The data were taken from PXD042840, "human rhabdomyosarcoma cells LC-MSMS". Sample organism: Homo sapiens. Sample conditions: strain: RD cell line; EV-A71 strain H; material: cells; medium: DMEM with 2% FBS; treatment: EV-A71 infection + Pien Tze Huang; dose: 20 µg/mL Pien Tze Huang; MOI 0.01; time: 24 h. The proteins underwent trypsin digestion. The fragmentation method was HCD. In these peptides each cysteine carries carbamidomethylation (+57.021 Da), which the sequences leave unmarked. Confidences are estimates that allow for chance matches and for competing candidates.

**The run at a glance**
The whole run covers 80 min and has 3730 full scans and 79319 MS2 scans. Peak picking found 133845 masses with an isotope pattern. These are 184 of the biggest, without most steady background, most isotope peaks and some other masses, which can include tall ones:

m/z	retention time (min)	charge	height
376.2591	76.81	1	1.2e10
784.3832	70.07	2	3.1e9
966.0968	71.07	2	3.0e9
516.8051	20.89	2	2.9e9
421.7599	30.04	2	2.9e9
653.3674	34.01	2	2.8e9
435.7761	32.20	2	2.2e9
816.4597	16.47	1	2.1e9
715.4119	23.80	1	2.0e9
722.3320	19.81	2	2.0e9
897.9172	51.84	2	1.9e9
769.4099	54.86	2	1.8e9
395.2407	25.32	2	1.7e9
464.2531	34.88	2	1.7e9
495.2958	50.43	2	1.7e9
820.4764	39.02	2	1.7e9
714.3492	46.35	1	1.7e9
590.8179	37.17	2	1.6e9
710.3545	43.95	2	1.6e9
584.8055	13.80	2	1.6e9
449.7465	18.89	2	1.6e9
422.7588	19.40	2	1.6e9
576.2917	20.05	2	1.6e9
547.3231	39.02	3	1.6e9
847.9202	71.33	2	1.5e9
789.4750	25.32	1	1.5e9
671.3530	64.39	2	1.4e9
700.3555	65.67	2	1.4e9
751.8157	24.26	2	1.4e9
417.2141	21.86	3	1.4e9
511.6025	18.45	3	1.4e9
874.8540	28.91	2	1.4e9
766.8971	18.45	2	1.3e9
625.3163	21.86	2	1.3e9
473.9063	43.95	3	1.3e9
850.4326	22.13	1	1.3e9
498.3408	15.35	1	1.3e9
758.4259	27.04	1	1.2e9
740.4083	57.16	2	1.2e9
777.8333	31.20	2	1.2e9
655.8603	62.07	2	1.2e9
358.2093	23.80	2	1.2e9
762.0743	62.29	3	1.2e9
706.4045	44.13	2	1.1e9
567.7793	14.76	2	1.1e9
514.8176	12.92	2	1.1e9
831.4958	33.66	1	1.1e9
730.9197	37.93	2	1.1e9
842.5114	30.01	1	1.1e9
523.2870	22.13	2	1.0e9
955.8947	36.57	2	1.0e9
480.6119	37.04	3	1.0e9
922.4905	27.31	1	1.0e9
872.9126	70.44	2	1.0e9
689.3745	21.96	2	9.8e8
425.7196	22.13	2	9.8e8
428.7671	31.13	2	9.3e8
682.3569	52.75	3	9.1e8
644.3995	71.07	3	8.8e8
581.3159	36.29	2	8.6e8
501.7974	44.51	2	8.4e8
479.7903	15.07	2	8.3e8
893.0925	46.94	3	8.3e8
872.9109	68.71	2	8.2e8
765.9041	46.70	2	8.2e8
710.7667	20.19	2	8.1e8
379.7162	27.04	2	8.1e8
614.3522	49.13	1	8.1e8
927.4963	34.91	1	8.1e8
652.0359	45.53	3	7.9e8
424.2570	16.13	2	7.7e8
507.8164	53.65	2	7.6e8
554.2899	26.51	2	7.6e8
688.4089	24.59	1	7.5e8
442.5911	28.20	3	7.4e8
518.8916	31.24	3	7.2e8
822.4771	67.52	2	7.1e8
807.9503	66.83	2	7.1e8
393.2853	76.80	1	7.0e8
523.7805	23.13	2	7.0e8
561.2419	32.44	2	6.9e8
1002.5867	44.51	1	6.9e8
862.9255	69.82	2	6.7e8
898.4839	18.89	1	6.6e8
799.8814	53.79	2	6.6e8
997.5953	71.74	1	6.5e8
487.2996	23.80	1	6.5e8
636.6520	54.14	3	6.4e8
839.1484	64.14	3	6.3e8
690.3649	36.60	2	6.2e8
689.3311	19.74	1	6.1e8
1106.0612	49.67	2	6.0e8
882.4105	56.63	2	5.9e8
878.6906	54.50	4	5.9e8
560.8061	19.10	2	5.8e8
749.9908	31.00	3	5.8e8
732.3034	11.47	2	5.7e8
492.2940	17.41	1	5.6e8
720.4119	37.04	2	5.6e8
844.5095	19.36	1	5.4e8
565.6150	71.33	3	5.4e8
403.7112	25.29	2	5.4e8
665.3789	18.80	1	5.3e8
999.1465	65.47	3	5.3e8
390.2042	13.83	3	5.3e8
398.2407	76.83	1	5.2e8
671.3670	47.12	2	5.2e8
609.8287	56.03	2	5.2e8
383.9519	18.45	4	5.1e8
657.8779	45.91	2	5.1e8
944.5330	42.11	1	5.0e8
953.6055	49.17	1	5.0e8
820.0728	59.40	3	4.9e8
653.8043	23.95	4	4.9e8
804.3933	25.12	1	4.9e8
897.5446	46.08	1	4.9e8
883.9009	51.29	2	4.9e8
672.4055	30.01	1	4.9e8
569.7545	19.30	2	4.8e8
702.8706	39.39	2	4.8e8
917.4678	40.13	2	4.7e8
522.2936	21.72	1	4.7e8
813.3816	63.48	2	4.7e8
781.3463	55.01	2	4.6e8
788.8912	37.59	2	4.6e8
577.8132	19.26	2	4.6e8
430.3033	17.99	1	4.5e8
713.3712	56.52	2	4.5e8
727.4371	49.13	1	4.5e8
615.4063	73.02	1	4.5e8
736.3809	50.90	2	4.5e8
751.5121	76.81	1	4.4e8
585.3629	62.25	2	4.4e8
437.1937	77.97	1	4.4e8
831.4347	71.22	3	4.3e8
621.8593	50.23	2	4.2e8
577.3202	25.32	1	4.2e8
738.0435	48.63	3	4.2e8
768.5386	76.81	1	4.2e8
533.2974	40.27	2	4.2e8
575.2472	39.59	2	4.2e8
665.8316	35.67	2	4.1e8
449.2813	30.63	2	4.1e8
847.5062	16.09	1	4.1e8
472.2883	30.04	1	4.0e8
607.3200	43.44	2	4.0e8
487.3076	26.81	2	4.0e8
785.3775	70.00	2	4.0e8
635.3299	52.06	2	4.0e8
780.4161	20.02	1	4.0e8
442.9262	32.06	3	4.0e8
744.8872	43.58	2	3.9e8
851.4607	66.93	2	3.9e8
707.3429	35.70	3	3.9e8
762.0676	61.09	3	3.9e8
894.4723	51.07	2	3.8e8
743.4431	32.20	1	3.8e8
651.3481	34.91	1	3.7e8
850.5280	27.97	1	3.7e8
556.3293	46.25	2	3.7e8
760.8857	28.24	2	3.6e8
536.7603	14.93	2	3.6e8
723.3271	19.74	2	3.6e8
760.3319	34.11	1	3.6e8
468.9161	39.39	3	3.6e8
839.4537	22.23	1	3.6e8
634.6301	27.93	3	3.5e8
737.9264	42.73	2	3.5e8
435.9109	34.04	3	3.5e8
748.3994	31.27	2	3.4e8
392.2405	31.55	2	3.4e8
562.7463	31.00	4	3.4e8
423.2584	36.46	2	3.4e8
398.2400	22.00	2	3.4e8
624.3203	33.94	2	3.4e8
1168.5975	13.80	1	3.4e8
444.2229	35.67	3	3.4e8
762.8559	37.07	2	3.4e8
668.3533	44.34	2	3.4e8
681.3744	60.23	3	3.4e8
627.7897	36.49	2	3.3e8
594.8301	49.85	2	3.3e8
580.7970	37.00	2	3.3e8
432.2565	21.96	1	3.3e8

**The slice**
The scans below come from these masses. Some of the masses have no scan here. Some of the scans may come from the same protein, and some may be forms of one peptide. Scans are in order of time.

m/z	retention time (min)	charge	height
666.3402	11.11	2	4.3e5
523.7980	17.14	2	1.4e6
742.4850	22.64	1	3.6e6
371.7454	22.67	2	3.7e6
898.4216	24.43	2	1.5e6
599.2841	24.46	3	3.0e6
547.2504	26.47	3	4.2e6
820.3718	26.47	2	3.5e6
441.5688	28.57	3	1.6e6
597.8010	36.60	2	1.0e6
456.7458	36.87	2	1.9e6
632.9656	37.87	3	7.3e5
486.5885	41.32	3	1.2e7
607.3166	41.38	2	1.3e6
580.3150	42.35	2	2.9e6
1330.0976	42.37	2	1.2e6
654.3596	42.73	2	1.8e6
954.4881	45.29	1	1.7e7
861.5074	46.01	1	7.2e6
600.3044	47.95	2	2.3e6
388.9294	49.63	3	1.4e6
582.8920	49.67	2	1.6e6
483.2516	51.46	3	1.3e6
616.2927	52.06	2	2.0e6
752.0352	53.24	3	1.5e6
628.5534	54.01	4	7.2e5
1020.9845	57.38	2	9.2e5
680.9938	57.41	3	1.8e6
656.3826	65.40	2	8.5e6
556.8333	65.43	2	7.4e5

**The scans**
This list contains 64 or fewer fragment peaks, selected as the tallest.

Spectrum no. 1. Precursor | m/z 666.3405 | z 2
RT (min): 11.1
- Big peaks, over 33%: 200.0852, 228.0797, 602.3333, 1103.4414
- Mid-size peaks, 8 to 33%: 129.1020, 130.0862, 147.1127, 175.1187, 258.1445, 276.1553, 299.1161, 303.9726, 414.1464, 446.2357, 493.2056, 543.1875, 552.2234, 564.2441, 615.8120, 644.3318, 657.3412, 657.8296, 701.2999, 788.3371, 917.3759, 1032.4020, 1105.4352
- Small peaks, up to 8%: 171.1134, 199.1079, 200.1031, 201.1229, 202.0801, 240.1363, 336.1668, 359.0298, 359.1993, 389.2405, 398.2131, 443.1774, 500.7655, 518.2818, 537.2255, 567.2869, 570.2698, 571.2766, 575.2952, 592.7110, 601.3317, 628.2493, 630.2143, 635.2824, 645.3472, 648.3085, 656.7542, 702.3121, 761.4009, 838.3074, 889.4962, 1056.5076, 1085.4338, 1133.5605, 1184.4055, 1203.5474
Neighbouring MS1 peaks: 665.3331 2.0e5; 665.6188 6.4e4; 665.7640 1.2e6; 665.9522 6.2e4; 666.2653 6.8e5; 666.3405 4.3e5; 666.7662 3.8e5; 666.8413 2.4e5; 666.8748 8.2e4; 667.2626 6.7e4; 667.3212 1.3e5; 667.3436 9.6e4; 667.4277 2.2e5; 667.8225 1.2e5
Peptide: TPDEKKDEIEK
Confidence: 0.99
From: Large ribosomal subunit protein uL1m (MRPL1, Q9BYD6)
Peak annotations: {"y(1)-H2O": 129.1020, "y(1)-NH3": 130.0862, "y(1)": 147.1127, "a(2)": 171.1134, "b(2)": 199.1079, "y(2)-H2O": 258.1445, "y(2)": 276.1553, "y(3)": 389.2405, "b(4)": 443.1774, "y(8)-H2O²⁺": 500.7655, "y(4)": 518.2818, "y(9)²⁺": 567.2869, "b(5)": 571.2766, "y(10)²⁺": 615.8120, "prec-H2O²⁺": 657.3412, "prec-NH3²⁺": 657.8296, "y(6)": 761.4009, "y(7)": 889.4962, "b(9)": 1056.5076, "y(9)": 1133.5605}

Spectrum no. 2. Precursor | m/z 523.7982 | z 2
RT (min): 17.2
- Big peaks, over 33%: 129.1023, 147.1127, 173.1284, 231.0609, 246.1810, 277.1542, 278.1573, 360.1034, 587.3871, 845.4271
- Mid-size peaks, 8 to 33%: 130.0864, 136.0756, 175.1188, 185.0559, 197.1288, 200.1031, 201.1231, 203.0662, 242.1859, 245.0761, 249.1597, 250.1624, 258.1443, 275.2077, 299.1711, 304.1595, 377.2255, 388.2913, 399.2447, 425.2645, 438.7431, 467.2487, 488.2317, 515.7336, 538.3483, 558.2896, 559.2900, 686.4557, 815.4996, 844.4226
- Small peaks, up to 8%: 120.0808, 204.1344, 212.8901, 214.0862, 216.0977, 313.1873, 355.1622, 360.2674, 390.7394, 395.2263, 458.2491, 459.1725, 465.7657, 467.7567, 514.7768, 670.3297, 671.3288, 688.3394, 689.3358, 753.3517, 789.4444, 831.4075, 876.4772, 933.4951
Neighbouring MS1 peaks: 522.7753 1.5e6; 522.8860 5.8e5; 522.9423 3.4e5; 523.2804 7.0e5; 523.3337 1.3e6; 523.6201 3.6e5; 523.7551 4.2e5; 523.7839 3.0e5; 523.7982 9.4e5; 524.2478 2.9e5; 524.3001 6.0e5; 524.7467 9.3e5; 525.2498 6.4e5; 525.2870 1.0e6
Peptide: LGSGGHLHLR
Confidence: 0.90
From: Growth/differentiation factor 15 (GDF15, Q99988)
Peak annotations: {"y(1)": 175.1188, "b(3)": 258.1443, "y(7)²⁺": 395.2263, "y(3)": 425.2645, "y(8)²⁺": 438.7431, "y(9)-H2O²⁺": 458.2491, "y(9)²⁺": 467.2487, "y(4)": 538.3483, "y(7)": 789.4444, "y(8)": 876.4772, "y(9)": 933.4951}

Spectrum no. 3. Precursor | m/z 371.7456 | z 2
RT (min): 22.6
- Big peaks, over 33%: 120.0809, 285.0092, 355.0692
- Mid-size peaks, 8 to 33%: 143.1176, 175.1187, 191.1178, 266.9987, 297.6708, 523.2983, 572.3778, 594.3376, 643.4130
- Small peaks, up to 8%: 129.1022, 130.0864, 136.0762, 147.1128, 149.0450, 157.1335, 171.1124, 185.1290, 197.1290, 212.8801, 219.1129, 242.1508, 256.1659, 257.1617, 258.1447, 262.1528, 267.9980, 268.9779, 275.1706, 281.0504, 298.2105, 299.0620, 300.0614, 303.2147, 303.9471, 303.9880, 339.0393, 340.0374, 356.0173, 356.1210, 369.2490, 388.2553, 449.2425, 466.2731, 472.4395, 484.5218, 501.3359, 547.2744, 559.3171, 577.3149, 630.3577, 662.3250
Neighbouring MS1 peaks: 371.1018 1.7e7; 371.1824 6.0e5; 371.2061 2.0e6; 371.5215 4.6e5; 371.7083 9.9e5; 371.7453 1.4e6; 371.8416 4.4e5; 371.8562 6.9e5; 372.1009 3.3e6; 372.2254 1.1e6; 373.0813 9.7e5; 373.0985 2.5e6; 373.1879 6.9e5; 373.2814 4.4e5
Peptide: VAALIQK
Confidence: 0.90
From: Bleomycin hydrolase (BLMH, Q13867) (or a close relative)
Peak annotations: {"y(1)-H2O": 129.1022, "y(1)-NH3": 130.0864, "a(2)": 143.1176, "y(1)": 147.1128, "b(2)": 171.1124, "b(3)": 242.1508, "y(2)-H2O": 257.1617, "y(2)-NH3": 258.1447, "y(2)": 275.1706, "y(3)": 388.2553, "y(4)": 501.3359, "y(5)": 572.3778, "y(6)": 643.4130}

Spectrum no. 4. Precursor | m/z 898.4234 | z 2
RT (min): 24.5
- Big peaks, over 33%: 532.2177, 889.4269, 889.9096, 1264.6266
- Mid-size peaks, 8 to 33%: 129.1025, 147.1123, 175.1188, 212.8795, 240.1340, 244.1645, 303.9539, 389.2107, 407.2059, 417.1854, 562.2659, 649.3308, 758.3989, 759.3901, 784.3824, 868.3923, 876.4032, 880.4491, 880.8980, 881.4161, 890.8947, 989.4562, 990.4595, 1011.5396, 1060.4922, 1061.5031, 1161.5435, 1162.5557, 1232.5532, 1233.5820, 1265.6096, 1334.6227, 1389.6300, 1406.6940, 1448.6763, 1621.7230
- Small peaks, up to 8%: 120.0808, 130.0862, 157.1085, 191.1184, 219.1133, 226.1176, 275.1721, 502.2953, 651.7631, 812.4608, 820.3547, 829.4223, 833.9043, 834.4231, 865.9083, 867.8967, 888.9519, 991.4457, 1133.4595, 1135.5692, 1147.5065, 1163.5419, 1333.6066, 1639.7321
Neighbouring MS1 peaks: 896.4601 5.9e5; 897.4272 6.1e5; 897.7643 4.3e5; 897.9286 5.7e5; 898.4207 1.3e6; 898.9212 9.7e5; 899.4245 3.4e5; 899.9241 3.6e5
Peptide: RMEDETQKELETMR
Confidence: 0.99
From: Phosphatidylinositol transfer protein beta isoform (PITPNB, P48739)
Peak annotations: {"y(1)-H2O": 157.1085, "y(1)": 175.1188, "y(3)": 407.2059, "b(3)": 417.1854, "b(4)": 532.2177, "y(5)": 649.3308, "y(13)²⁺": 820.3547, "prec-H2O²⁺": 889.4269, "prec-NH3²⁺": 889.9096, "y(9)": 1135.5692, "b(9)": 1147.5065, "y(10)": 1264.6266, "b(11)": 1389.6300, "b(13)": 1621.7230, "y(13)": 1639.7321}

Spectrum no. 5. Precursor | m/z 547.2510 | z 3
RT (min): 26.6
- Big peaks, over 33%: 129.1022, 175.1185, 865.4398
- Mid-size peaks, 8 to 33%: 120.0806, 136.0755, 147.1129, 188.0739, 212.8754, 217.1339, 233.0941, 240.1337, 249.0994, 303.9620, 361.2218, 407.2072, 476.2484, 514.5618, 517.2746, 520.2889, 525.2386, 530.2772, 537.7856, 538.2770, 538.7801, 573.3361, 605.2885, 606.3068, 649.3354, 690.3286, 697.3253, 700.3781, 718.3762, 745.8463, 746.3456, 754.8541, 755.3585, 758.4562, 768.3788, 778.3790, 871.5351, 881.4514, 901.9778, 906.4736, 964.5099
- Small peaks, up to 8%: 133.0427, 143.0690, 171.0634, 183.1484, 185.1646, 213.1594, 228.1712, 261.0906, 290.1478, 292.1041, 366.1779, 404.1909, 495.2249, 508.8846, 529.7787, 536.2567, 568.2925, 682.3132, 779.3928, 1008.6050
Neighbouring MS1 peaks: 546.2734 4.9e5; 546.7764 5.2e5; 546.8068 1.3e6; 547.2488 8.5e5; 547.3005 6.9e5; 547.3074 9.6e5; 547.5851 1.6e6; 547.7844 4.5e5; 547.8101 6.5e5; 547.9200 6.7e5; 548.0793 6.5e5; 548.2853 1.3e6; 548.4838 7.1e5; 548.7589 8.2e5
Against scan 4, this peptide measures about 156.10 Da lighter. Recurring here: scan 4's y(1), y(3) and y(5). Moved by the same mass: that scan's b(3) to 261.0906 (b(2) here).
Peptide: MEDETQKELETMR
Confidence: 0.99
From: Phosphatidylinositol transfer protein beta isoform (PITPNB, P48739)
Peak annotations: {"y(1)": 175.1185, "a(2)": 233.0941, "b(2)": 261.0906, "y(3)": 407.2072, "y(4)": 536.2567, "y(9)²⁺": 568.2925, "y(5)": 649.3354, "y(11)²⁺": 690.3286, "y(12)-H2O²⁺": 745.8463, "y(12)-H2O²⁺ M+1": 746.3456, "y(12)²⁺": 754.8541, "y(12)²⁺ M+1": 755.3585, "y(6)": 778.3790, "y(7)": 906.4736}
Likely interfering peptide: KVFIEDVSR, 2+, precursor 546.81. Ions: b(2) 228.1712, y(3) 361.2218, y(4) 476.2484, y(5) 605.2885, y(6) 718.3762, y(7) 865.4398, y(8) 964.5099

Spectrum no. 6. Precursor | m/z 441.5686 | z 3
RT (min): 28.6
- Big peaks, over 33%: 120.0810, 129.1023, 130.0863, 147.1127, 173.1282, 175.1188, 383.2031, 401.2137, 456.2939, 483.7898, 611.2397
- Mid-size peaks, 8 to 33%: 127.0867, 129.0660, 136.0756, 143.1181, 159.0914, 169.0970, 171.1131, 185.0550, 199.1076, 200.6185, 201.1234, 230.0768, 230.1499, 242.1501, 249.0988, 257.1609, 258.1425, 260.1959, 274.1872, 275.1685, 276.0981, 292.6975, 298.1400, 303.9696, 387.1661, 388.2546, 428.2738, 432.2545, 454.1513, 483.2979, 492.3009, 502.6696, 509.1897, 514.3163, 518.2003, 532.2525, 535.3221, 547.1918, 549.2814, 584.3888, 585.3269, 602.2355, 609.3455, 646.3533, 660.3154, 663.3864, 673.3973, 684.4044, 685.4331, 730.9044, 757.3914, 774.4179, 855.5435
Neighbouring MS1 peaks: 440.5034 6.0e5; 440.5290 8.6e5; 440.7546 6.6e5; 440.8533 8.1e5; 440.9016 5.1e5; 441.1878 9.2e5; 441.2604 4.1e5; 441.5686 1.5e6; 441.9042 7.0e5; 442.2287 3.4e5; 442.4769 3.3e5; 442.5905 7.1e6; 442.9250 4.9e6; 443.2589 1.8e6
Peptide: KGNTMQQFLQK
Confidence: 0.99
From: Protein FAM50A (FAM50A, Q14320)
Peak annotations: {"imm(F)": 120.0810, "y(1)-H2O": 129.1023, "y(1)-NH3": 130.0863, "y(1)": 147.1127, "b(2)-NH3": 169.0970, "y(2)-H2O": 257.1609, "y(2)-NH3": 258.1425, "y(2)": 275.1685, "b(4)-H2O": 383.2031, "y(3)": 388.2546, "b(4)": 401.2137, "b(5)": 532.2525, "y(4)": 535.3221, "y(5)-NH3": 646.3533, "b(6)": 660.3154, "y(5)": 663.3864, "y(6)-NH3": 774.4179}

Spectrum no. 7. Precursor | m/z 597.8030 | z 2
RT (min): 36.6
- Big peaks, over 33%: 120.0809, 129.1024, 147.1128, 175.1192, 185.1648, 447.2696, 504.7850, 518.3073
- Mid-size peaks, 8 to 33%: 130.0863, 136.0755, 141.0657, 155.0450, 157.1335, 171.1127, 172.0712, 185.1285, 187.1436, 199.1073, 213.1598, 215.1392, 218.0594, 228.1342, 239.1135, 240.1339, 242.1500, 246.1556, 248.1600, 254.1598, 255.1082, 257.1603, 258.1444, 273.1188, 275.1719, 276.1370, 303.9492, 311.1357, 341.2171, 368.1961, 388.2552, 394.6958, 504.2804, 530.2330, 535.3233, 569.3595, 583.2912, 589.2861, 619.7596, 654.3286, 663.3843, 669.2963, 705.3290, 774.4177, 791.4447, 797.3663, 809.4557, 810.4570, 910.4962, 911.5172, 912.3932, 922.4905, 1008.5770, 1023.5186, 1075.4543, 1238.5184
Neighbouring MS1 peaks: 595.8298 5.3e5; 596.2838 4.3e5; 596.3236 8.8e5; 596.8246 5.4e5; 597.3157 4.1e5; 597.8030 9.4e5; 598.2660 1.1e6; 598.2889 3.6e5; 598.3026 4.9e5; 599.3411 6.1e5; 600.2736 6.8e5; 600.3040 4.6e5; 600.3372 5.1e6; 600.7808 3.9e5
Against scan 6, this peptide measures about 128.09 Da lighter. The peaks in common include that scan's y(1), y(2), y(3), y(4) and y(5). Shifted by that mass: that scan's b(4) to 273.1188 (b(3) here).
Peptide: GNTMQQFLQK
Confidence: 0.99
From: Protein FAM50A (FAM50A, Q14320)
Peak annotations: {"imm(F)": 120.0809, "y(1)-H2O": 129.1024, "y(1)-NH3": 130.0863, "y(1)": 147.1128, "b(2)-NH3": 155.0450, "b(2)": 172.0712, "b(3)-H2O": 255.1082, "y(2)-H2O": 257.1603, "y(2)-NH3": 258.1444, "b(3)": 273.1188, "y(2)": 275.1719, "y(3)": 388.2552, "y(4)": 535.3233, "prec-NH3²⁺": 589.2861, "y(5)": 663.3843, "y(6)-NH3": 774.4177, "y(6)": 791.4447, "y(7)": 922.4905, "y(8)": 1023.5186}

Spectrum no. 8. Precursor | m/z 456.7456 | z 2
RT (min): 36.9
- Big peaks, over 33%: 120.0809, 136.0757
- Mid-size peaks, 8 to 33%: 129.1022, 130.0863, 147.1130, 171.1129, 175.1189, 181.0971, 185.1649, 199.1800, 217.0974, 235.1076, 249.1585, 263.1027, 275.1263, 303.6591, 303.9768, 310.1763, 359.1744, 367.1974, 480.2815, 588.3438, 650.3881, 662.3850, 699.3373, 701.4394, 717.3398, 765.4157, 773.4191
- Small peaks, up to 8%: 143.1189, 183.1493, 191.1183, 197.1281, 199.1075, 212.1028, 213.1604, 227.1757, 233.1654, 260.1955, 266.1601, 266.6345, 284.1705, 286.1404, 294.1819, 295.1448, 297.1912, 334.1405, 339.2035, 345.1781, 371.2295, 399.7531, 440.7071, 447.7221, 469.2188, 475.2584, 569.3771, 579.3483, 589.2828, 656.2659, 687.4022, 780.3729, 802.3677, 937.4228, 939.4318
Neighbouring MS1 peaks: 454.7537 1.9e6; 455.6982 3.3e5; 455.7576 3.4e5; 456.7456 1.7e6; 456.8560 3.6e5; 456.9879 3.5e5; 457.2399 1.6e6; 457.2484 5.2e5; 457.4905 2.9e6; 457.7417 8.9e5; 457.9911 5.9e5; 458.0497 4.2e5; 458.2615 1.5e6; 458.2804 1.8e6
Peptide: FDAVIGYK
Confidence: 0.99
From: Estradiol 17-beta-dehydrogenase 11 (HSD17B11, Q8NBQ5)
Peak annotations: {"imm(F)": 120.0809, "y(1)-H2O": 129.1022, "y(1)-NH3": 130.0863, "imm(Y)": 136.0757, "internal AV-CO": 143.1189, "y(1)": 147.1130, "internal AV": 171.1129, "internal VI-CO": 185.1649, "internal VI": 213.1604, "a(2)": 235.1076, "b(2)": 263.1027, "internal DAV": 286.1404, "y(2)": 310.1763, "b(3)": 334.1405, "y(3)": 367.1974, "y(4)": 480.2815, "y(5)": 579.3483, "y(6)": 650.3881, "y(7)": 765.4157}

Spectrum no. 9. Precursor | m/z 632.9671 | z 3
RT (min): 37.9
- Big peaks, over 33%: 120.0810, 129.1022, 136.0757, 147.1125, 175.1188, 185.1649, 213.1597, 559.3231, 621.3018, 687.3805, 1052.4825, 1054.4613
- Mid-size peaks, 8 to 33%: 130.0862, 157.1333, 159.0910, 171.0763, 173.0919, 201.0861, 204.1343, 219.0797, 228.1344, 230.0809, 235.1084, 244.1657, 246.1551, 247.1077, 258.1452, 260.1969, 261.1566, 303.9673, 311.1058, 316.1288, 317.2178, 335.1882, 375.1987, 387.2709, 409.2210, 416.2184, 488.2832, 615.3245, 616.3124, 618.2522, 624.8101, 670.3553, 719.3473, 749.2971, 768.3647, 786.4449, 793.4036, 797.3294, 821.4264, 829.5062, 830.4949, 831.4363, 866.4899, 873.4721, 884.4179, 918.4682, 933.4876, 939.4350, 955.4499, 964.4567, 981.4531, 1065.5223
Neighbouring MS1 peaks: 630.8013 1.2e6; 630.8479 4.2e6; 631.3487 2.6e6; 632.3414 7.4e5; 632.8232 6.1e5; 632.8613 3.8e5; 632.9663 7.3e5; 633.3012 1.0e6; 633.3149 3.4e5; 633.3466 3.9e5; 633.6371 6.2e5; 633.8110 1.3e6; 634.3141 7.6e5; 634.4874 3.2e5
Peptide: DMKDQMSTSSVQALAER
Confidence: 0.99
From: Syntaxin-6 (STX6, O43752)
Peak annotations: {"y(1)": 175.1188, "a(2)": 219.0797, "y(6)-H2O²⁺": 335.1882, "y(3)": 375.1987, "y(4)": 488.2832, "y(5)": 559.3231, "b(5)": 618.2522, "y(6)-NH3": 670.3553, "y(6)": 687.3805, "b(6)": 749.2971, "y(7)": 786.4449, "y(8)": 873.4721}

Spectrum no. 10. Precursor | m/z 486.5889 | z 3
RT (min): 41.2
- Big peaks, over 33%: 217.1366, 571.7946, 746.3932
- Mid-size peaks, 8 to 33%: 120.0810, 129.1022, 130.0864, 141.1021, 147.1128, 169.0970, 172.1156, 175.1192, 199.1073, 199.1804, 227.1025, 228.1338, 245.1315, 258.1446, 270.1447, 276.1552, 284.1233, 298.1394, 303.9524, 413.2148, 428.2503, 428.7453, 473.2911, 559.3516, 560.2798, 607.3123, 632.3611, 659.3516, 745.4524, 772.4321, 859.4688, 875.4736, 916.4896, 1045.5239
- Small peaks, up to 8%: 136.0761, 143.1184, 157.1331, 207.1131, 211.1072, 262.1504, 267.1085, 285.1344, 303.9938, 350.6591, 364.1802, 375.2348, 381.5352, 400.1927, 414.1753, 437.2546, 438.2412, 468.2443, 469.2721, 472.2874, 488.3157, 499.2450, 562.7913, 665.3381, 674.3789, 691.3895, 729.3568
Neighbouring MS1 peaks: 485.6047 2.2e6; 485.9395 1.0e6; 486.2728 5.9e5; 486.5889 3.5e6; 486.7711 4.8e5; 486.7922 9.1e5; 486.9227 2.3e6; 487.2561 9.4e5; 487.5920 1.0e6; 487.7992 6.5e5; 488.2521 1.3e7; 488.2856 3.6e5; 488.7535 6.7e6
Peptide: MIAPEGSLVFHEK
Confidence: 0.99
From: Phosphatidylinositol transfer protein beta isoform (PITPNB, P48739)
Peak annotations: {"imm(F)": 120.0810, "y(1)-H2O": 129.1022, "y(1)-NH3": 130.0864, "internal AP-CO": 141.1021, "y(1)": 147.1128, "internal AP": 169.0970, "internal PE-CO": 199.1073, "y(3)²⁺": 207.1131, "a(2)": 217.1366, "internal PE": 227.1025, "b(2)": 245.1315, "y(2)-H2O": 258.1446, "internal HE": 267.1085, "y(2)": 276.1552, "internal PEG": 284.1233, "internal FH": 285.1344, "internal APE": 298.1394, "y(10)³⁺": 381.5352, "b(4)": 413.2148, "internal FHE": 414.1753, "y(4)": 560.2798, "y(10)-H2O²⁺": 562.7913, "y(10)²⁺": 571.7946, "y(11)²⁺": 607.3123, "y(5)": 659.3516, "y(6)": 772.4321, "y(7)": 859.4688, "y(8)": 916.4896, "b(10)": 1045.5239}

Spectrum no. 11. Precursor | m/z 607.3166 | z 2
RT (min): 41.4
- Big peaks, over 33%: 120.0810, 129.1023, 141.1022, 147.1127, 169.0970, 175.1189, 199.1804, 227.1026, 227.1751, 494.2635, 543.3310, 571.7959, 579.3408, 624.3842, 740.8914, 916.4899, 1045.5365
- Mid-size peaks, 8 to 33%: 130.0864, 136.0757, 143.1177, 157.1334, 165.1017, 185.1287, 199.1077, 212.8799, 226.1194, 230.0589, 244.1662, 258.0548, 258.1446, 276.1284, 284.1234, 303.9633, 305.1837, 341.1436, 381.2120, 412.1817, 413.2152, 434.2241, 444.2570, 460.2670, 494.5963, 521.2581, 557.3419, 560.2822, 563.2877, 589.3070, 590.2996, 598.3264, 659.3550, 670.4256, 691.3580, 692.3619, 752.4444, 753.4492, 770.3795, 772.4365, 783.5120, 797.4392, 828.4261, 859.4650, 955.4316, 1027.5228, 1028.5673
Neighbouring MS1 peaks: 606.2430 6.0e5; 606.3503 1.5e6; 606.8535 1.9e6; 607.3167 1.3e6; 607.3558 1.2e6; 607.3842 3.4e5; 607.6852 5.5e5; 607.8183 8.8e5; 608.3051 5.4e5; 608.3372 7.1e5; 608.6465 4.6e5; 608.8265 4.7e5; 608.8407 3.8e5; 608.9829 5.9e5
Relative to scan 10, the neutral mass is about 244.13 Da lighter. Recurring here: scan 10's y(1), y(4), y(5), y(6), y(7), y(8) and y(10)²⁺.
Peptide: APEGSLVFHEK
Confidence: 0.99
From: Phosphatidylinositol transfer protein beta isoform (PITPNB, P48739)
Peak annotations: {"imm(F)": 120.0810, "y(1)-H2O": 129.1023, "y(1)-NH3": 130.0864, "a(2)": 141.1022, "y(1)": 147.1127, "b(2)": 169.0970, "y(2)-H2O": 258.1446, "internal PEG": 284.1234, "y(3)": 413.2152, "y(4)": 560.2822, "y(10)-NH3²⁺": 563.2877, "y(10)²⁺": 571.7959, "y(5)": 659.3550, "y(6)": 772.4365, "y(7)": 859.4650, "y(8)": 916.4899, "y(9)-H2O": 1027.5228, "y(9)": 1045.5365}

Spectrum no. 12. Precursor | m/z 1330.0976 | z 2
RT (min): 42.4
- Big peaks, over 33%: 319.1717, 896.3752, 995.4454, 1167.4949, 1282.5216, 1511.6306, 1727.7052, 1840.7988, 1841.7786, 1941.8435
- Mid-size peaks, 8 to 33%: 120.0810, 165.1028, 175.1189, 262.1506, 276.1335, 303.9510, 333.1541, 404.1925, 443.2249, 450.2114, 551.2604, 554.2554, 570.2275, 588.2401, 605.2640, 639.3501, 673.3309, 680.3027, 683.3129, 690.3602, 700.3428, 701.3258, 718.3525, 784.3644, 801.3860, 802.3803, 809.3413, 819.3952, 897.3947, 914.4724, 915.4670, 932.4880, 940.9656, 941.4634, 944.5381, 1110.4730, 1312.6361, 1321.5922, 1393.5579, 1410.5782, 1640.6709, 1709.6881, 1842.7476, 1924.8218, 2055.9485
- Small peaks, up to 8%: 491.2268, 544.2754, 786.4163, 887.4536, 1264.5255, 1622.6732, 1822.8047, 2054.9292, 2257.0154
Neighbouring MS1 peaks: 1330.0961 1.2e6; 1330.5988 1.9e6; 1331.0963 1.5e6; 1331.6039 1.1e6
Peptide: FQGASNLTLSETQN[Deamidated]GDVSEETMGSR
Confidence: 0.99
From: ATP-dependent RNA helicase DDX18 (DDX18, Q9NVP1)
Peak annotations: {"imm(F)": 120.0810, "y(1)": 175.1189, "y(2)": 262.1506, "b(2)": 276.1335, "y(3)": 319.1717, "b(3)": 333.1541, "b(4)": 404.1925, "y(4)": 450.2114, "b(5)": 491.2268, "y(5)": 551.2604, "b(6)-NH3": 588.2401, "b(6)": 605.2640, "y(6)": 680.3027, "a(7)": 690.3602, "b(7)-H2O": 700.3428, "b(7)-NH3": 701.3258, "b(7)": 718.3525, "b(8)-H2O": 801.3860, "b(8)-NH3": 802.3803, "y(7)": 809.3413, "b(8)": 819.3952, "y(8)": 896.3752, "b(9)-H2O": 914.4724, "b(9)-NH3": 915.4670, "b(9)": 932.4880, "y(9)": 995.4454, "y(10)": 1110.4730, "y(11)": 1167.4949, "y(12)-H2O": 1264.5255, "y(12)": 1282.5216, "prec-NH3²⁺": 1321.5922, "y(13)-NH3": 1393.5579, "y(13)": 1410.5782, "y(14)": 1511.6306, "y(15)-H2O": 1622.6732, "y(15)": 1640.6709, "y(16)-H2O": 1709.6881, "y(16)": 1727.7052, "y(17)": 1840.7988, "y(18)-NH3": 1924.8218, "y(18)": 1941.8435, "y(19)": 2054.9292, "y(19) M+1": 2055.9485}

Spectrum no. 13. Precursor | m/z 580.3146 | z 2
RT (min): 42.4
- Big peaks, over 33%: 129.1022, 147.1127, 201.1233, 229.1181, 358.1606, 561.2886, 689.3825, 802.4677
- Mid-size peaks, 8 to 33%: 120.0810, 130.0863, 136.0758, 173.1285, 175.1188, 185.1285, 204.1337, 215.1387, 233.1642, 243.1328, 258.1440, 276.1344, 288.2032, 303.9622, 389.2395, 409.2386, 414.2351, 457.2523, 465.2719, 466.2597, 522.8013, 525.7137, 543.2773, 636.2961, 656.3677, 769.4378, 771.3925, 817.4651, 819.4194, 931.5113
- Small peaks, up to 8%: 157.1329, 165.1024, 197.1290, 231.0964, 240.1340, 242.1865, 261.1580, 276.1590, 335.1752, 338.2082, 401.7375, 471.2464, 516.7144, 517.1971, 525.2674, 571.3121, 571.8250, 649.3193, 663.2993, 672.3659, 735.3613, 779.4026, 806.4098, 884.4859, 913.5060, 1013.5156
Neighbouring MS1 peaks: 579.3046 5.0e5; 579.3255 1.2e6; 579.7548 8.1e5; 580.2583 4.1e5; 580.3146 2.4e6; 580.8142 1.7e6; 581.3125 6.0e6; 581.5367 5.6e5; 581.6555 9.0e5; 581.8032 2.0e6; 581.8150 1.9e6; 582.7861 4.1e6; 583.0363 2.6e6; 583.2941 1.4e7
Peptide: DLELKGDIEK
Confidence: 0.99
From: Annexin A1 (ANXA1, P04083)
Peak annotations: {"y(1)-H2O": 129.1022, "y(1)-NH3": 130.0863, "y(1)": 147.1127, "a(2)": 201.1233, "internal LE-CO": 215.1387, "b(2)": 229.1181, "internal LK": 242.1865, "internal LE": 243.1328, "y(2)-H2O": 258.1440, "y(2)": 276.1590, "b(3)": 358.1606, "y(3)": 389.2395, "y(7)²⁺": 401.7375, "internal LKGD": 414.2351, "y(8)-H2O²⁺": 457.2523, "y(8)²⁺": 466.2597, "b(4)": 471.2464, "y(9)²⁺": 522.8013, "y(5)-H2O": 543.2773, "y(5)": 561.2886, "prec-H2O²⁺": 571.3121, "b(6)": 656.3677, "y(6)-NH3": 672.3659, "y(6)": 689.3825, "b(7)": 771.3925, "y(7)": 802.4677, "y(8)-H2O": 913.5060, "y(8)": 931.5113, "b(9)": 1013.5156}

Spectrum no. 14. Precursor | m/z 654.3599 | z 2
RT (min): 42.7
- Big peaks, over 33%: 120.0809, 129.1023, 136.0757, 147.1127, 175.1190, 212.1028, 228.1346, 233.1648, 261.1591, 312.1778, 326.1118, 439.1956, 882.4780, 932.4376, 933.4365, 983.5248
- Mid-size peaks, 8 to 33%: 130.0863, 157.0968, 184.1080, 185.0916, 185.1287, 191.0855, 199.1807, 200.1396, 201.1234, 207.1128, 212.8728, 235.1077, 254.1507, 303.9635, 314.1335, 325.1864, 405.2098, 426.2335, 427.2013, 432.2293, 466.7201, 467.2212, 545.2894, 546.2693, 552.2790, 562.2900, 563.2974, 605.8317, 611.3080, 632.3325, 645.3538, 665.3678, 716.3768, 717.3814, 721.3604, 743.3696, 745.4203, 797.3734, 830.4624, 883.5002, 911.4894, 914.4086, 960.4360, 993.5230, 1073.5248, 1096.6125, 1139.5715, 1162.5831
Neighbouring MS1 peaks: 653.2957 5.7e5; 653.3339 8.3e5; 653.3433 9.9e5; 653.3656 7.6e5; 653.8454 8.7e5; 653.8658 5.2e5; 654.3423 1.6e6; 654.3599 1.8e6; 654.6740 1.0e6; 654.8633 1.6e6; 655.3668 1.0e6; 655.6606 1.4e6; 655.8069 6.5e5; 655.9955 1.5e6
Peptide: PNLTHLNLSGNK
Confidence: 0.99
From: Acidic leucine-rich nuclear phosphoprotein 32 family member B (ANP32B, Q92688) (or a close relative)
Peak annotations: {"y(1)-H2O": 129.1023, "y(1)-NH3": 130.0863, "y(1)": 147.1127, "a(2)": 184.1080, "b(2)": 212.1028, "y(2)": 261.1591, "b(3)": 325.1864, "y(4)": 405.2098, "b(4)": 426.2335, "b(5)-H2O": 545.2894, "b(5)-NH3": 546.2693, "b(5)": 563.2974, "y(11)²⁺": 605.8317, "y(6)": 632.3325, "prec-H2O²⁺": 645.3538, "y(7)": 745.4203, "y(8)": 882.4780, "y(9)": 983.5248, "y(10)": 1096.6125}

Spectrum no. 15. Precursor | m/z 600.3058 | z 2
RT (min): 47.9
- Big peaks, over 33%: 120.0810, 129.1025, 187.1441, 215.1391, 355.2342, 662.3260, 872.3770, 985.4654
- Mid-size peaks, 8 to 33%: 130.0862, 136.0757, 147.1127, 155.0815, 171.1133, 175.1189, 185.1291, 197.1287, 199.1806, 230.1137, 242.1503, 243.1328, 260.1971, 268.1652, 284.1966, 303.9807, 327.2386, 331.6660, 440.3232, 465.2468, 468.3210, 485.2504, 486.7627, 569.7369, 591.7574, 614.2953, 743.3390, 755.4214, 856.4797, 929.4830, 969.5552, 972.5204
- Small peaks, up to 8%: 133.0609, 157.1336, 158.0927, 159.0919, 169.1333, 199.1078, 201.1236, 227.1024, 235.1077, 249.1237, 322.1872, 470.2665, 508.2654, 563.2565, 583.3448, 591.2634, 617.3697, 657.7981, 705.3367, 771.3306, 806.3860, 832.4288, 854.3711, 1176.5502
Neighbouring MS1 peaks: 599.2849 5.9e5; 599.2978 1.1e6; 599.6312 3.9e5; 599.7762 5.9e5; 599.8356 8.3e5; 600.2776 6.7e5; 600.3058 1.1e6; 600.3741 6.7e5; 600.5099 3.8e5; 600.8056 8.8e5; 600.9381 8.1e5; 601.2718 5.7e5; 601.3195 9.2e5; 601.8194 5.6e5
Peptide: TLLEEEYFR
Confidence: 0.99
From: DNA mismatch repair protein Msh6 (MSH6, P52701)
Peak annotations: {"imm(F)": 120.0810, "imm(Y)": 136.0757, "y(1)-NH3": 158.0927, "y(1)": 175.1189, "a(2)": 187.1441, "b(2)-H2O": 197.1287, "b(2)": 215.1391, "internal LE": 243.1328, "y(2)": 322.1872, "y(3)": 485.2504, "y(4)": 614.2953, "y(5)": 743.3390, "y(6)-H2O": 854.3711, "y(6)": 872.3770, "y(7)": 985.4654}

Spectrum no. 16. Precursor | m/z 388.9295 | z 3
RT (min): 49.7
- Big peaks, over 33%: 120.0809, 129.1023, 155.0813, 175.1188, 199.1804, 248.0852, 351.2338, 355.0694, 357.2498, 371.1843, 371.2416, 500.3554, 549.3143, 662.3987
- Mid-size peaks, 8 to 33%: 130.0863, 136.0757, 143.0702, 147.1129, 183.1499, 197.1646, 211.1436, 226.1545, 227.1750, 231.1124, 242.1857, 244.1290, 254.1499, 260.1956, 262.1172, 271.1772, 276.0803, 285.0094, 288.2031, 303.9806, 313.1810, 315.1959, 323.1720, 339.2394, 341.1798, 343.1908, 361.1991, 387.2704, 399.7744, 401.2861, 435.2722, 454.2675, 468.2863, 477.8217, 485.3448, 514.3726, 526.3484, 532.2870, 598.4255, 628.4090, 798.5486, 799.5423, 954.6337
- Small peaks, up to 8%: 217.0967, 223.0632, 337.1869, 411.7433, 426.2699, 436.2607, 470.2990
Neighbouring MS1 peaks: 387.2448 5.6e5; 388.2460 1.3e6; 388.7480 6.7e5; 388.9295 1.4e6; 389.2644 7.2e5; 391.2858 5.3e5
Peptide: LPGVSLLKPLK
Confidence: 0.99
From: Ceramide glucosyltransferase (UGCG, Q16739)
Peak annotations: {"y(1)-H2O": 129.1023, "y(1)-NH3": 130.0863, "y(1)": 147.1129, "a(2)": 183.1499, "b(2)": 211.1436, "y(2)-H2O": 242.1857, "y(2)": 260.1956, "y(3)-H2O": 339.2394, "y(10)³⁺": 351.2338, "y(3)": 357.2498, "y(7)²⁺": 399.7744, "a(5)": 426.2699, "b(5)-H2O": 436.2607, "b(5)": 454.2675, "y(9)²⁺": 477.8217, "y(4)": 485.3448, "y(10)²⁺": 526.3484, "y(5)": 598.4255, "y(7)": 798.5486, "y(9)": 954.6337}

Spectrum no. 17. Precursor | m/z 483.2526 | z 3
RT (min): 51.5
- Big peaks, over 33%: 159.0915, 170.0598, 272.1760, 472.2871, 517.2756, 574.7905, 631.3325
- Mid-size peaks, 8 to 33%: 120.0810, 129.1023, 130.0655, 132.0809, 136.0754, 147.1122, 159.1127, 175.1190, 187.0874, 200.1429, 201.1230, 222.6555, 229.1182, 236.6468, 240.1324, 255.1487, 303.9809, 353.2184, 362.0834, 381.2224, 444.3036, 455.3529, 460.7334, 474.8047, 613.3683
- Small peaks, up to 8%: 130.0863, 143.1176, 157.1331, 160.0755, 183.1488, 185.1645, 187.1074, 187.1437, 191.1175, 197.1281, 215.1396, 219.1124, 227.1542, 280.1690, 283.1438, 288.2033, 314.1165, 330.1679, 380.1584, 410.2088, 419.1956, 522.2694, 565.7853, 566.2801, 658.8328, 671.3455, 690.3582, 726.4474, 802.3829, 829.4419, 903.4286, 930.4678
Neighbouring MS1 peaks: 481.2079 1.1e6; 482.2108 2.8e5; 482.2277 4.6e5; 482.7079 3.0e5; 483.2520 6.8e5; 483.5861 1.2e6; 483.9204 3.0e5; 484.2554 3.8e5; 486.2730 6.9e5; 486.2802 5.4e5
Peptide: WIDLTMEDIRR
Confidence: 0.99
From: Phosphatidylinositol transfer protein beta isoform (PITPNB, P48739)
Peak annotations: {"imm(W)": 159.0915, "y(1)": 175.1190, "internal LT-CO": 187.1437, "internal LT-H2O": 197.1281, "internal ID-CO": 201.1230, "internal LT": 215.1396, "y(3)²⁺": 222.6555, "internal ID": 229.1182, "a(2)": 272.1760, "y(4)²⁺": 280.1690, "internal DLT": 330.1679, "y(6)²⁺": 410.2088, "y(3)": 444.3036, "y(7)²⁺": 460.7334, "y(8)²⁺": 517.2756, "y(9)-H2O²⁺": 565.7853, "y(9)-NH3²⁺": 566.2801, "y(9)²⁺": 574.7905, "y(10)²⁺": 631.3325, "y(5)-NH3": 671.3455, "y(6)-NH3": 802.3829, "y(7)-NH3": 903.4286}

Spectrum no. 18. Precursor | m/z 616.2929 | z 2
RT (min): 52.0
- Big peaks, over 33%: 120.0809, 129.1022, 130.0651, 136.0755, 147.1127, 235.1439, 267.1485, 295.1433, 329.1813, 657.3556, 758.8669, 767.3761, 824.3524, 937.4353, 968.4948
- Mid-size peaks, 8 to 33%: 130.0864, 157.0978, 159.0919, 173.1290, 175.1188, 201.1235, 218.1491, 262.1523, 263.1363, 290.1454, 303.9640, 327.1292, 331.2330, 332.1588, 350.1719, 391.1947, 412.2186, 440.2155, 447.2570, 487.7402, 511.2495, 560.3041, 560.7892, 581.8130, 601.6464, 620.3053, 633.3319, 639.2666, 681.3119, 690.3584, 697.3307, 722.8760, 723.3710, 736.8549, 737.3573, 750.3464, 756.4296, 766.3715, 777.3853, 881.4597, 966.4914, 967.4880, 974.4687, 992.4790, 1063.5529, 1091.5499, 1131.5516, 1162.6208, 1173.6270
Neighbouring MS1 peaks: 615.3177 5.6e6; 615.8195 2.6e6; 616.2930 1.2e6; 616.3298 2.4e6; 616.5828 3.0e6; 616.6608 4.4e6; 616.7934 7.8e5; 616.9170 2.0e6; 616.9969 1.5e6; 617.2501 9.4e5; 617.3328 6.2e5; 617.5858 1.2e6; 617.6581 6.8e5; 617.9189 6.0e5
Peptide: FFIGQFSDDR
Confidence: 0.99
From: DNA mismatch repair protein Msh6 (MSH6, P52701)
Peak annotations: {"imm(F)": 120.0809, "y(1)": 175.1188, "a(2)": 267.1485, "y(2)": 290.1454, "b(2)": 295.1433, "y(5)": 639.2666, "y(7)": 824.3524, "y(8)": 937.4353}
Likely interfering peptide: VYSLFLDESR, 2+, precursor 614.82. Ions: y(2) 262.1523, b(2) 263.1363, b(3) 350.1719, y(3) 391.1947, y(6) 766.3715, y(8) 966.4914

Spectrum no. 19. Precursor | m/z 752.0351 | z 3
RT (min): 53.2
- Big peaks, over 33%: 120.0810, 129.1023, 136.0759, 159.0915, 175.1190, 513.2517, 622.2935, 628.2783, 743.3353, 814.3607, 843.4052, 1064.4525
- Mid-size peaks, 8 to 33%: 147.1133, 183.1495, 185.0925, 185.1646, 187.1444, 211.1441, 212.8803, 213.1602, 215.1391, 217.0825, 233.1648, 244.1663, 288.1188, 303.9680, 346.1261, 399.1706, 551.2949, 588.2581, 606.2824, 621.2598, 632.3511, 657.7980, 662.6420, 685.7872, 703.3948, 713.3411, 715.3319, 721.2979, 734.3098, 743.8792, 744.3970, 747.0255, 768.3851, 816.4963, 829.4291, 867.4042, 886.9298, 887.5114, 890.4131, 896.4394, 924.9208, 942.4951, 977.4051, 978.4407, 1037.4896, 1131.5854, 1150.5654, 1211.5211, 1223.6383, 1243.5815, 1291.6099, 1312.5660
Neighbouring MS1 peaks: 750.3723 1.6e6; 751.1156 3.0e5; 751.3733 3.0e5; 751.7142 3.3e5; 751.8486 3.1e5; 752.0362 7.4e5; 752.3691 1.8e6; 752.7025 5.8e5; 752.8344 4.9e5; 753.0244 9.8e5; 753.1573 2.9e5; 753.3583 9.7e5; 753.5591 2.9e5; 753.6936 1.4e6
Peptide: IKSEEIEITFSYWDGSGHR
Confidence: 0.99
From: Protein FAM50A (FAM50A, Q14320)
Peak annotations: {"imm(F)": 120.0810, "imm(Y)": 136.0759, "imm(W)": 159.0915, "y(1)": 175.1190, "internal SEE": 346.1261, "y(7)-NH3²⁺": 399.1706, "y(5)": 513.2517, "y(6)": 628.2783, "y(7)": 814.3607, "b(7)": 829.4291, "y(9)": 1064.4525, "y(10)": 1211.5211, "y(11)": 1312.5660}

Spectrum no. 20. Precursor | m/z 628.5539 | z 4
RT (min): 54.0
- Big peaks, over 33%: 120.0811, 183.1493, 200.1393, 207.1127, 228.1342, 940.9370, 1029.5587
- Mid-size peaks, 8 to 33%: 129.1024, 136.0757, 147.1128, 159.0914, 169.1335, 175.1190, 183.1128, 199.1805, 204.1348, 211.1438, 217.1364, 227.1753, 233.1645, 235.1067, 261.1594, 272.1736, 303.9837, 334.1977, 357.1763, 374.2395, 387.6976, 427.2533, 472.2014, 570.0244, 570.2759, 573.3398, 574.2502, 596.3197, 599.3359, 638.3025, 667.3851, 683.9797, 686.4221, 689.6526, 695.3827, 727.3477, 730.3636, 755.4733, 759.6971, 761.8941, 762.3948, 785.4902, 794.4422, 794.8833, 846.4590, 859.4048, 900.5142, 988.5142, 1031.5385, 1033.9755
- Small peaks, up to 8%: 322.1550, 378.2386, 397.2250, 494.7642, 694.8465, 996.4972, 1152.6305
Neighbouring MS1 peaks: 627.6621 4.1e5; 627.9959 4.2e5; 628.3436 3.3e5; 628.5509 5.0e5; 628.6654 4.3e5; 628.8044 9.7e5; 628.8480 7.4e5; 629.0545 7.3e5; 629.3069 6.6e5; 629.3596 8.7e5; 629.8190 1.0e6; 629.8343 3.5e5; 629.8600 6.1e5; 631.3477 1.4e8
Peptide: SFPLWYEEALKDEEERAQDR
Confidence: 0.99
From: Melanoma-associated antigen 10 (MAGEA10, P43363)
Peak annotations: {"imm(F)": 120.0811, "imm(Y)": 136.0757, "imm(W)": 159.0914, "y(1)": 175.1190, "a(2)": 207.1127, "b(2)": 235.1067, "y(6)²⁺": 387.6976, "internal PLW": 397.2250, "y(18)⁴⁺": 570.0244, "y(18)⁴⁺ M+1": 570.2759, "y(9)²⁺": 574.2502, "y(10)²⁺": 638.3025, "y(16)³⁺": 689.6526, "y(11)²⁺": 694.8465, "y(17)³⁺": 727.3477, "y(12)²⁺": 730.3636, "y(18)³⁺": 759.6971, "y(13)²⁺": 794.8833, "y(14)²⁺": 859.4048, "y(15)²⁺": 940.9370, "y(16)²⁺": 1033.9755}
Likely interfering peptide: NIEDVIAQGIGK, 2+, precursor 628.85. Ions: y(1) 147.1128, y(2) 204.1348, b(2) 228.1342, b(3) 357.1763, y(4) 374.2395, b(4) 472.2014, y(6) 573.3398, y(7) 686.4221, y(8) 785.4902, y(9) 900.5142, y(10) 1029.5587

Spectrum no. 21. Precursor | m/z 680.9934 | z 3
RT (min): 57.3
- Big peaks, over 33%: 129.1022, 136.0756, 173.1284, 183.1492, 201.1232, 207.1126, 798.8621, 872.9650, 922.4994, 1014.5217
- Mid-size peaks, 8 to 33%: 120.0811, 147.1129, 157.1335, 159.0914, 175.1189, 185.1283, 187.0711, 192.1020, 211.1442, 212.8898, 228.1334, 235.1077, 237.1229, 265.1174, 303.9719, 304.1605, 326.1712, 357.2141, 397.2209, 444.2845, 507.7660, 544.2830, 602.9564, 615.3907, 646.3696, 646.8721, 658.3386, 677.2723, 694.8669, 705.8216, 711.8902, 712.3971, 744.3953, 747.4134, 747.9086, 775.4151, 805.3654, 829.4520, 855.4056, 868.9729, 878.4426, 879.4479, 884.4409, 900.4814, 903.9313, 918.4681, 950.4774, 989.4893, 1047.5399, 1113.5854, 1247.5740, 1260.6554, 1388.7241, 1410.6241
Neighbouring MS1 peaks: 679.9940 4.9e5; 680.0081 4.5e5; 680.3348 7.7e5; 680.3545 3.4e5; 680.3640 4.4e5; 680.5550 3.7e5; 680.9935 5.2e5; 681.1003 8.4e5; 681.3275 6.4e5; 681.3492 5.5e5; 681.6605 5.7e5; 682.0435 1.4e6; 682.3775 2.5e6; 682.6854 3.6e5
Compared with scan 20, the neutral mass is about 470.23 Da lighter. The peaks in common include scan 20's b(2) and y(1). Moved by the same mass, divided by the ion's charge: that scan's y(15)²⁺ to 705.8216 (y(11)²⁺ here), y(16)²⁺ to 798.8621 (y(12)²⁺ here), y(18)³⁺ to 602.9564 (y(14)³⁺ here).
Peptide: SFPLWYEEALKDEEER
Confidence: 0.99
From: Melanoma-associated antigen 10 (MAGEA10, P43363)
Peak annotations: {"imm(F)": 120.0811, "imm(Y)": 136.0756, "imm(W)": 159.0914, "y(1)": 175.1189, "a(2)": 207.1126, "b(2)": 235.1077, "y(2)": 304.1605, "internal LKD": 357.2141, "internal PLW": 397.2209, "y(14)³⁺": 602.9564, "y(5)": 677.2723, "y(11)²⁺": 705.8216, "y(12)²⁺": 798.8621, "y(6)": 805.3654, "y(13)²⁺": 855.4056, "y(14)²⁺": 903.9313, "y(8)": 989.4893, "y(10)": 1247.5740}

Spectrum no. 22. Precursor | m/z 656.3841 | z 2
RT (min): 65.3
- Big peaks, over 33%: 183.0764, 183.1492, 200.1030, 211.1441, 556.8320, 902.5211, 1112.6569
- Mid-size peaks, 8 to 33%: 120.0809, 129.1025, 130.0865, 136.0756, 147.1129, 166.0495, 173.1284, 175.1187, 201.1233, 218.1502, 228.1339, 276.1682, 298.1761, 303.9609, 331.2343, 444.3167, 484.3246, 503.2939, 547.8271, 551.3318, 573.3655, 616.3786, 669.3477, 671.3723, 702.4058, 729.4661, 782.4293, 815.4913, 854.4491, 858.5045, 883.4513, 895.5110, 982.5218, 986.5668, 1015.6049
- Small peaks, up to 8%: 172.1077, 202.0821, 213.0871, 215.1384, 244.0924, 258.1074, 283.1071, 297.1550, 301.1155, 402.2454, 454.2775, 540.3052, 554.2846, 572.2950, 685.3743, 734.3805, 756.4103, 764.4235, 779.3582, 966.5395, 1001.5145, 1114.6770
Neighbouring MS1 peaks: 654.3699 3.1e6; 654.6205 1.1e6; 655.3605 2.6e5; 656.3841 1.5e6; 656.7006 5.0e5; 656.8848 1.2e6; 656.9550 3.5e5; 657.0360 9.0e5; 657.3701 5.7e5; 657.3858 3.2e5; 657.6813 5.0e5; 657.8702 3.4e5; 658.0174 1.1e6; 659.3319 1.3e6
Peptide: AQPLSLEELLAK
Confidence: 0.99
From: Probable ATP-dependent RNA helicase DDX23 (DDX23, Q9BUQ8)
Peak annotations: {"y(1)-H2O": 129.1025, "y(1)-NH3": 130.0865, "y(1)": 147.1129, "a(2)": 172.1077, "b(2)-NH3": 183.0764, "internal PL-CO": 183.1492, "b(2)": 200.1030, "y(2)-NH3": 201.1233, "internal PL": 211.1441, "y(2)": 218.1502, "b(3)": 297.1550, "internal PLS": 298.1761, "y(3)": 331.2343, "y(4)": 444.3167, "internal PLSLE": 540.3052, "y(10)-H2O²⁺": 547.8271, "y(10)²⁺": 556.8320, "y(5)": 573.3655, "internal PLSLEE": 669.3477, "y(6)-NH3": 685.3743, "y(6)": 702.4058, "y(7)": 815.4913, "y(8)": 902.5211, "y(9)": 1015.6049, "y(10)": 1112.6569}
Likely interfering peptide: NSLKDLPDVQELITQVR, 3+, precursor 656.70. Ions: y(1) 175.1187, b(2) 202.0821, y(3) 402.2454, y(4) 503.2939, y(5) 616.3786, b(6) 671.3723, y(6) 729.4661, y(7) 858.5045, b(8) 883.4513, b(9) 982.5218, y(8) 986.5668

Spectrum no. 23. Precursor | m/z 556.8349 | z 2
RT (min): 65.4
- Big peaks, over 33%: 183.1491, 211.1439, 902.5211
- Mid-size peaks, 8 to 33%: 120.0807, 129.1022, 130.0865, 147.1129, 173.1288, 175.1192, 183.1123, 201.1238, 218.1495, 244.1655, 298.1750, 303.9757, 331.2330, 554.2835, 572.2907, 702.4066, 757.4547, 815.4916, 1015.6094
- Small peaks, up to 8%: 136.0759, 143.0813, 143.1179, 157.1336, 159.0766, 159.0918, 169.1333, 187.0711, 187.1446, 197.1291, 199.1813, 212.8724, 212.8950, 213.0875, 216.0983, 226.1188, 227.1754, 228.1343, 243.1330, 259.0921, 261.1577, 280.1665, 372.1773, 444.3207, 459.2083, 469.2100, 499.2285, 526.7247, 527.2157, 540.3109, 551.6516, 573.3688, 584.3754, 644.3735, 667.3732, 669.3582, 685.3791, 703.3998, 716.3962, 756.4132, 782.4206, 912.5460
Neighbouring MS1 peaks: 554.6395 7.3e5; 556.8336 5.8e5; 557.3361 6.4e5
Compared with scan 22, this peptide measures about 199.10 Da lighter. The two peak together, so the shorter may have broken off the longer in the ion source. The peaks in common include scan 22's y(2), y(3), y(4), y(5), y(6), y(7), y(8) and y(9).
Peptide: PLSLEELLAK
Confidence: 0.99
From: Probable ATP-dependent RNA helicase DDX23 (DDX23, Q9BUQ8)
Peak annotations: {"y(1)-H2O": 129.1022, "y(1)-NH3": 130.0865, "y(1)": 147.1129, "a(2)": 183.1491, "internal LL-CO": 199.1813, "y(2)-NH3": 201.1238, "b(2)": 211.1439, "y(2)": 218.1495, "internal LL": 227.1754, "internal LE": 243.1330, "internal EE": 259.0921, "b(3)-H2O": 280.1665, "b(3)": 298.1750, "y(3)": 331.2330, "internal LEE": 372.1773, "y(4)": 444.3207, "internal SLEE": 459.2083, "b(5)": 540.3109, "y(5)": 573.3688, "b(6)": 669.3582, "y(6)-NH3": 685.3791, "y(6)": 702.4066, "b(7)": 782.4206, "y(7)": 815.4916, "y(8)": 902.5211, "y(9)": 1015.6094}

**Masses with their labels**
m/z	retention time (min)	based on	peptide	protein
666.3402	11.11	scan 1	TPDEKKDEIEK	MRPL1
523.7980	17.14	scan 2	LGSGGHLHLR	GDF15
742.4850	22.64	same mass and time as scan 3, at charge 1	VAALIQK	BLMH (or a close relative)
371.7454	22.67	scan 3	VAALIQK	BLMH (or a close relative)
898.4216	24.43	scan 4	RMEDETQKELETMR	PITPNB
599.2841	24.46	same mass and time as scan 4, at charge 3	RMEDETQKELETMR	PITPNB
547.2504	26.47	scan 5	MEDETQKELETMR	PITPNB
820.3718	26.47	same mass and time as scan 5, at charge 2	MEDETQKELETMR	PITPNB
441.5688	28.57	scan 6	KGNTMQQFLQK	FAM50A
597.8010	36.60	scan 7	GNTMQQFLQK	FAM50A
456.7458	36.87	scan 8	FDAVIGYK	HSD17B11
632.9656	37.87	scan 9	DMKDQMSTSSVQALAER	STX6
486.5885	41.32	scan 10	MIAPEGSLVFHEK	PITPNB
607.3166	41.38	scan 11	APEGSLVFHEK	PITPNB
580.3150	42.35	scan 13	DLELKGDIEK	ANXA1
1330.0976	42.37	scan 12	FQGASNLTLSETQN[Deamidated]GDVSEETMGSR	DDX18
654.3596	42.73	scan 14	PNLTHLNLSGNK	ANP32B (or a close relative)
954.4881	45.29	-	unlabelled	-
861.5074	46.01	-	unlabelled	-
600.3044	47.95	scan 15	TLLEEEYFR	MSH6
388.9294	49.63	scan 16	LPGVSLLKPLK	UGCG
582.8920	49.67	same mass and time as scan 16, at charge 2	LPGVSLLKPLK	UGCG
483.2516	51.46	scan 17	WIDLTMEDIRR	PITPNB
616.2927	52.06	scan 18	FFIGQFSDDR	MSH6
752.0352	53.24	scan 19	IKSEEIEITFSYWDGSGHR	FAM50A
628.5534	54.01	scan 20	SFPLWYEEALKDEEERAQDR	MAGEA10
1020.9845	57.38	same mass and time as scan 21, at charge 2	SFPLWYEEALKDEEER	MAGEA10
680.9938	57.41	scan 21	SFPLWYEEALKDEEER	MAGEA10
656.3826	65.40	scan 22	AQPLSLEELLAK	DDX23
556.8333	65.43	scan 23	PLSLEELLAK	DDX23

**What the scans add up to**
- Scans 4, 5, 10, 11 and 17: 5 peptides of Phosphatidylinositol transfer protein beta isoform (PITPNB, P48739). These scans cover residues 74-86 and 235-258 of its 271 residues.
- Scans 6, 7 and 19: 3 peptides of Protein FAM50A (FAM50A, Q14320). These scans cover residues 194-212 and 219-229 of its 339 residues.
- Scans 15 and 18: 2 peptides of DNA mismatch repair protein Msh6 (MSH6, P52701). These scans cover residues 568-577 and 636-644 of its 1360 residues.
- Scans 20 and 21: 2 peptides of Melanoma-associated antigen 10 (MAGEA10, P43363). These scans cover residues 325-344 of its 369 residues.
- Scans 22 and 23: 2 peptides of Probable ATP-dependent RNA helicase DDX23 (DDX23, Q9BUQ8). These scans cover residues 139-150 of its 820 residues.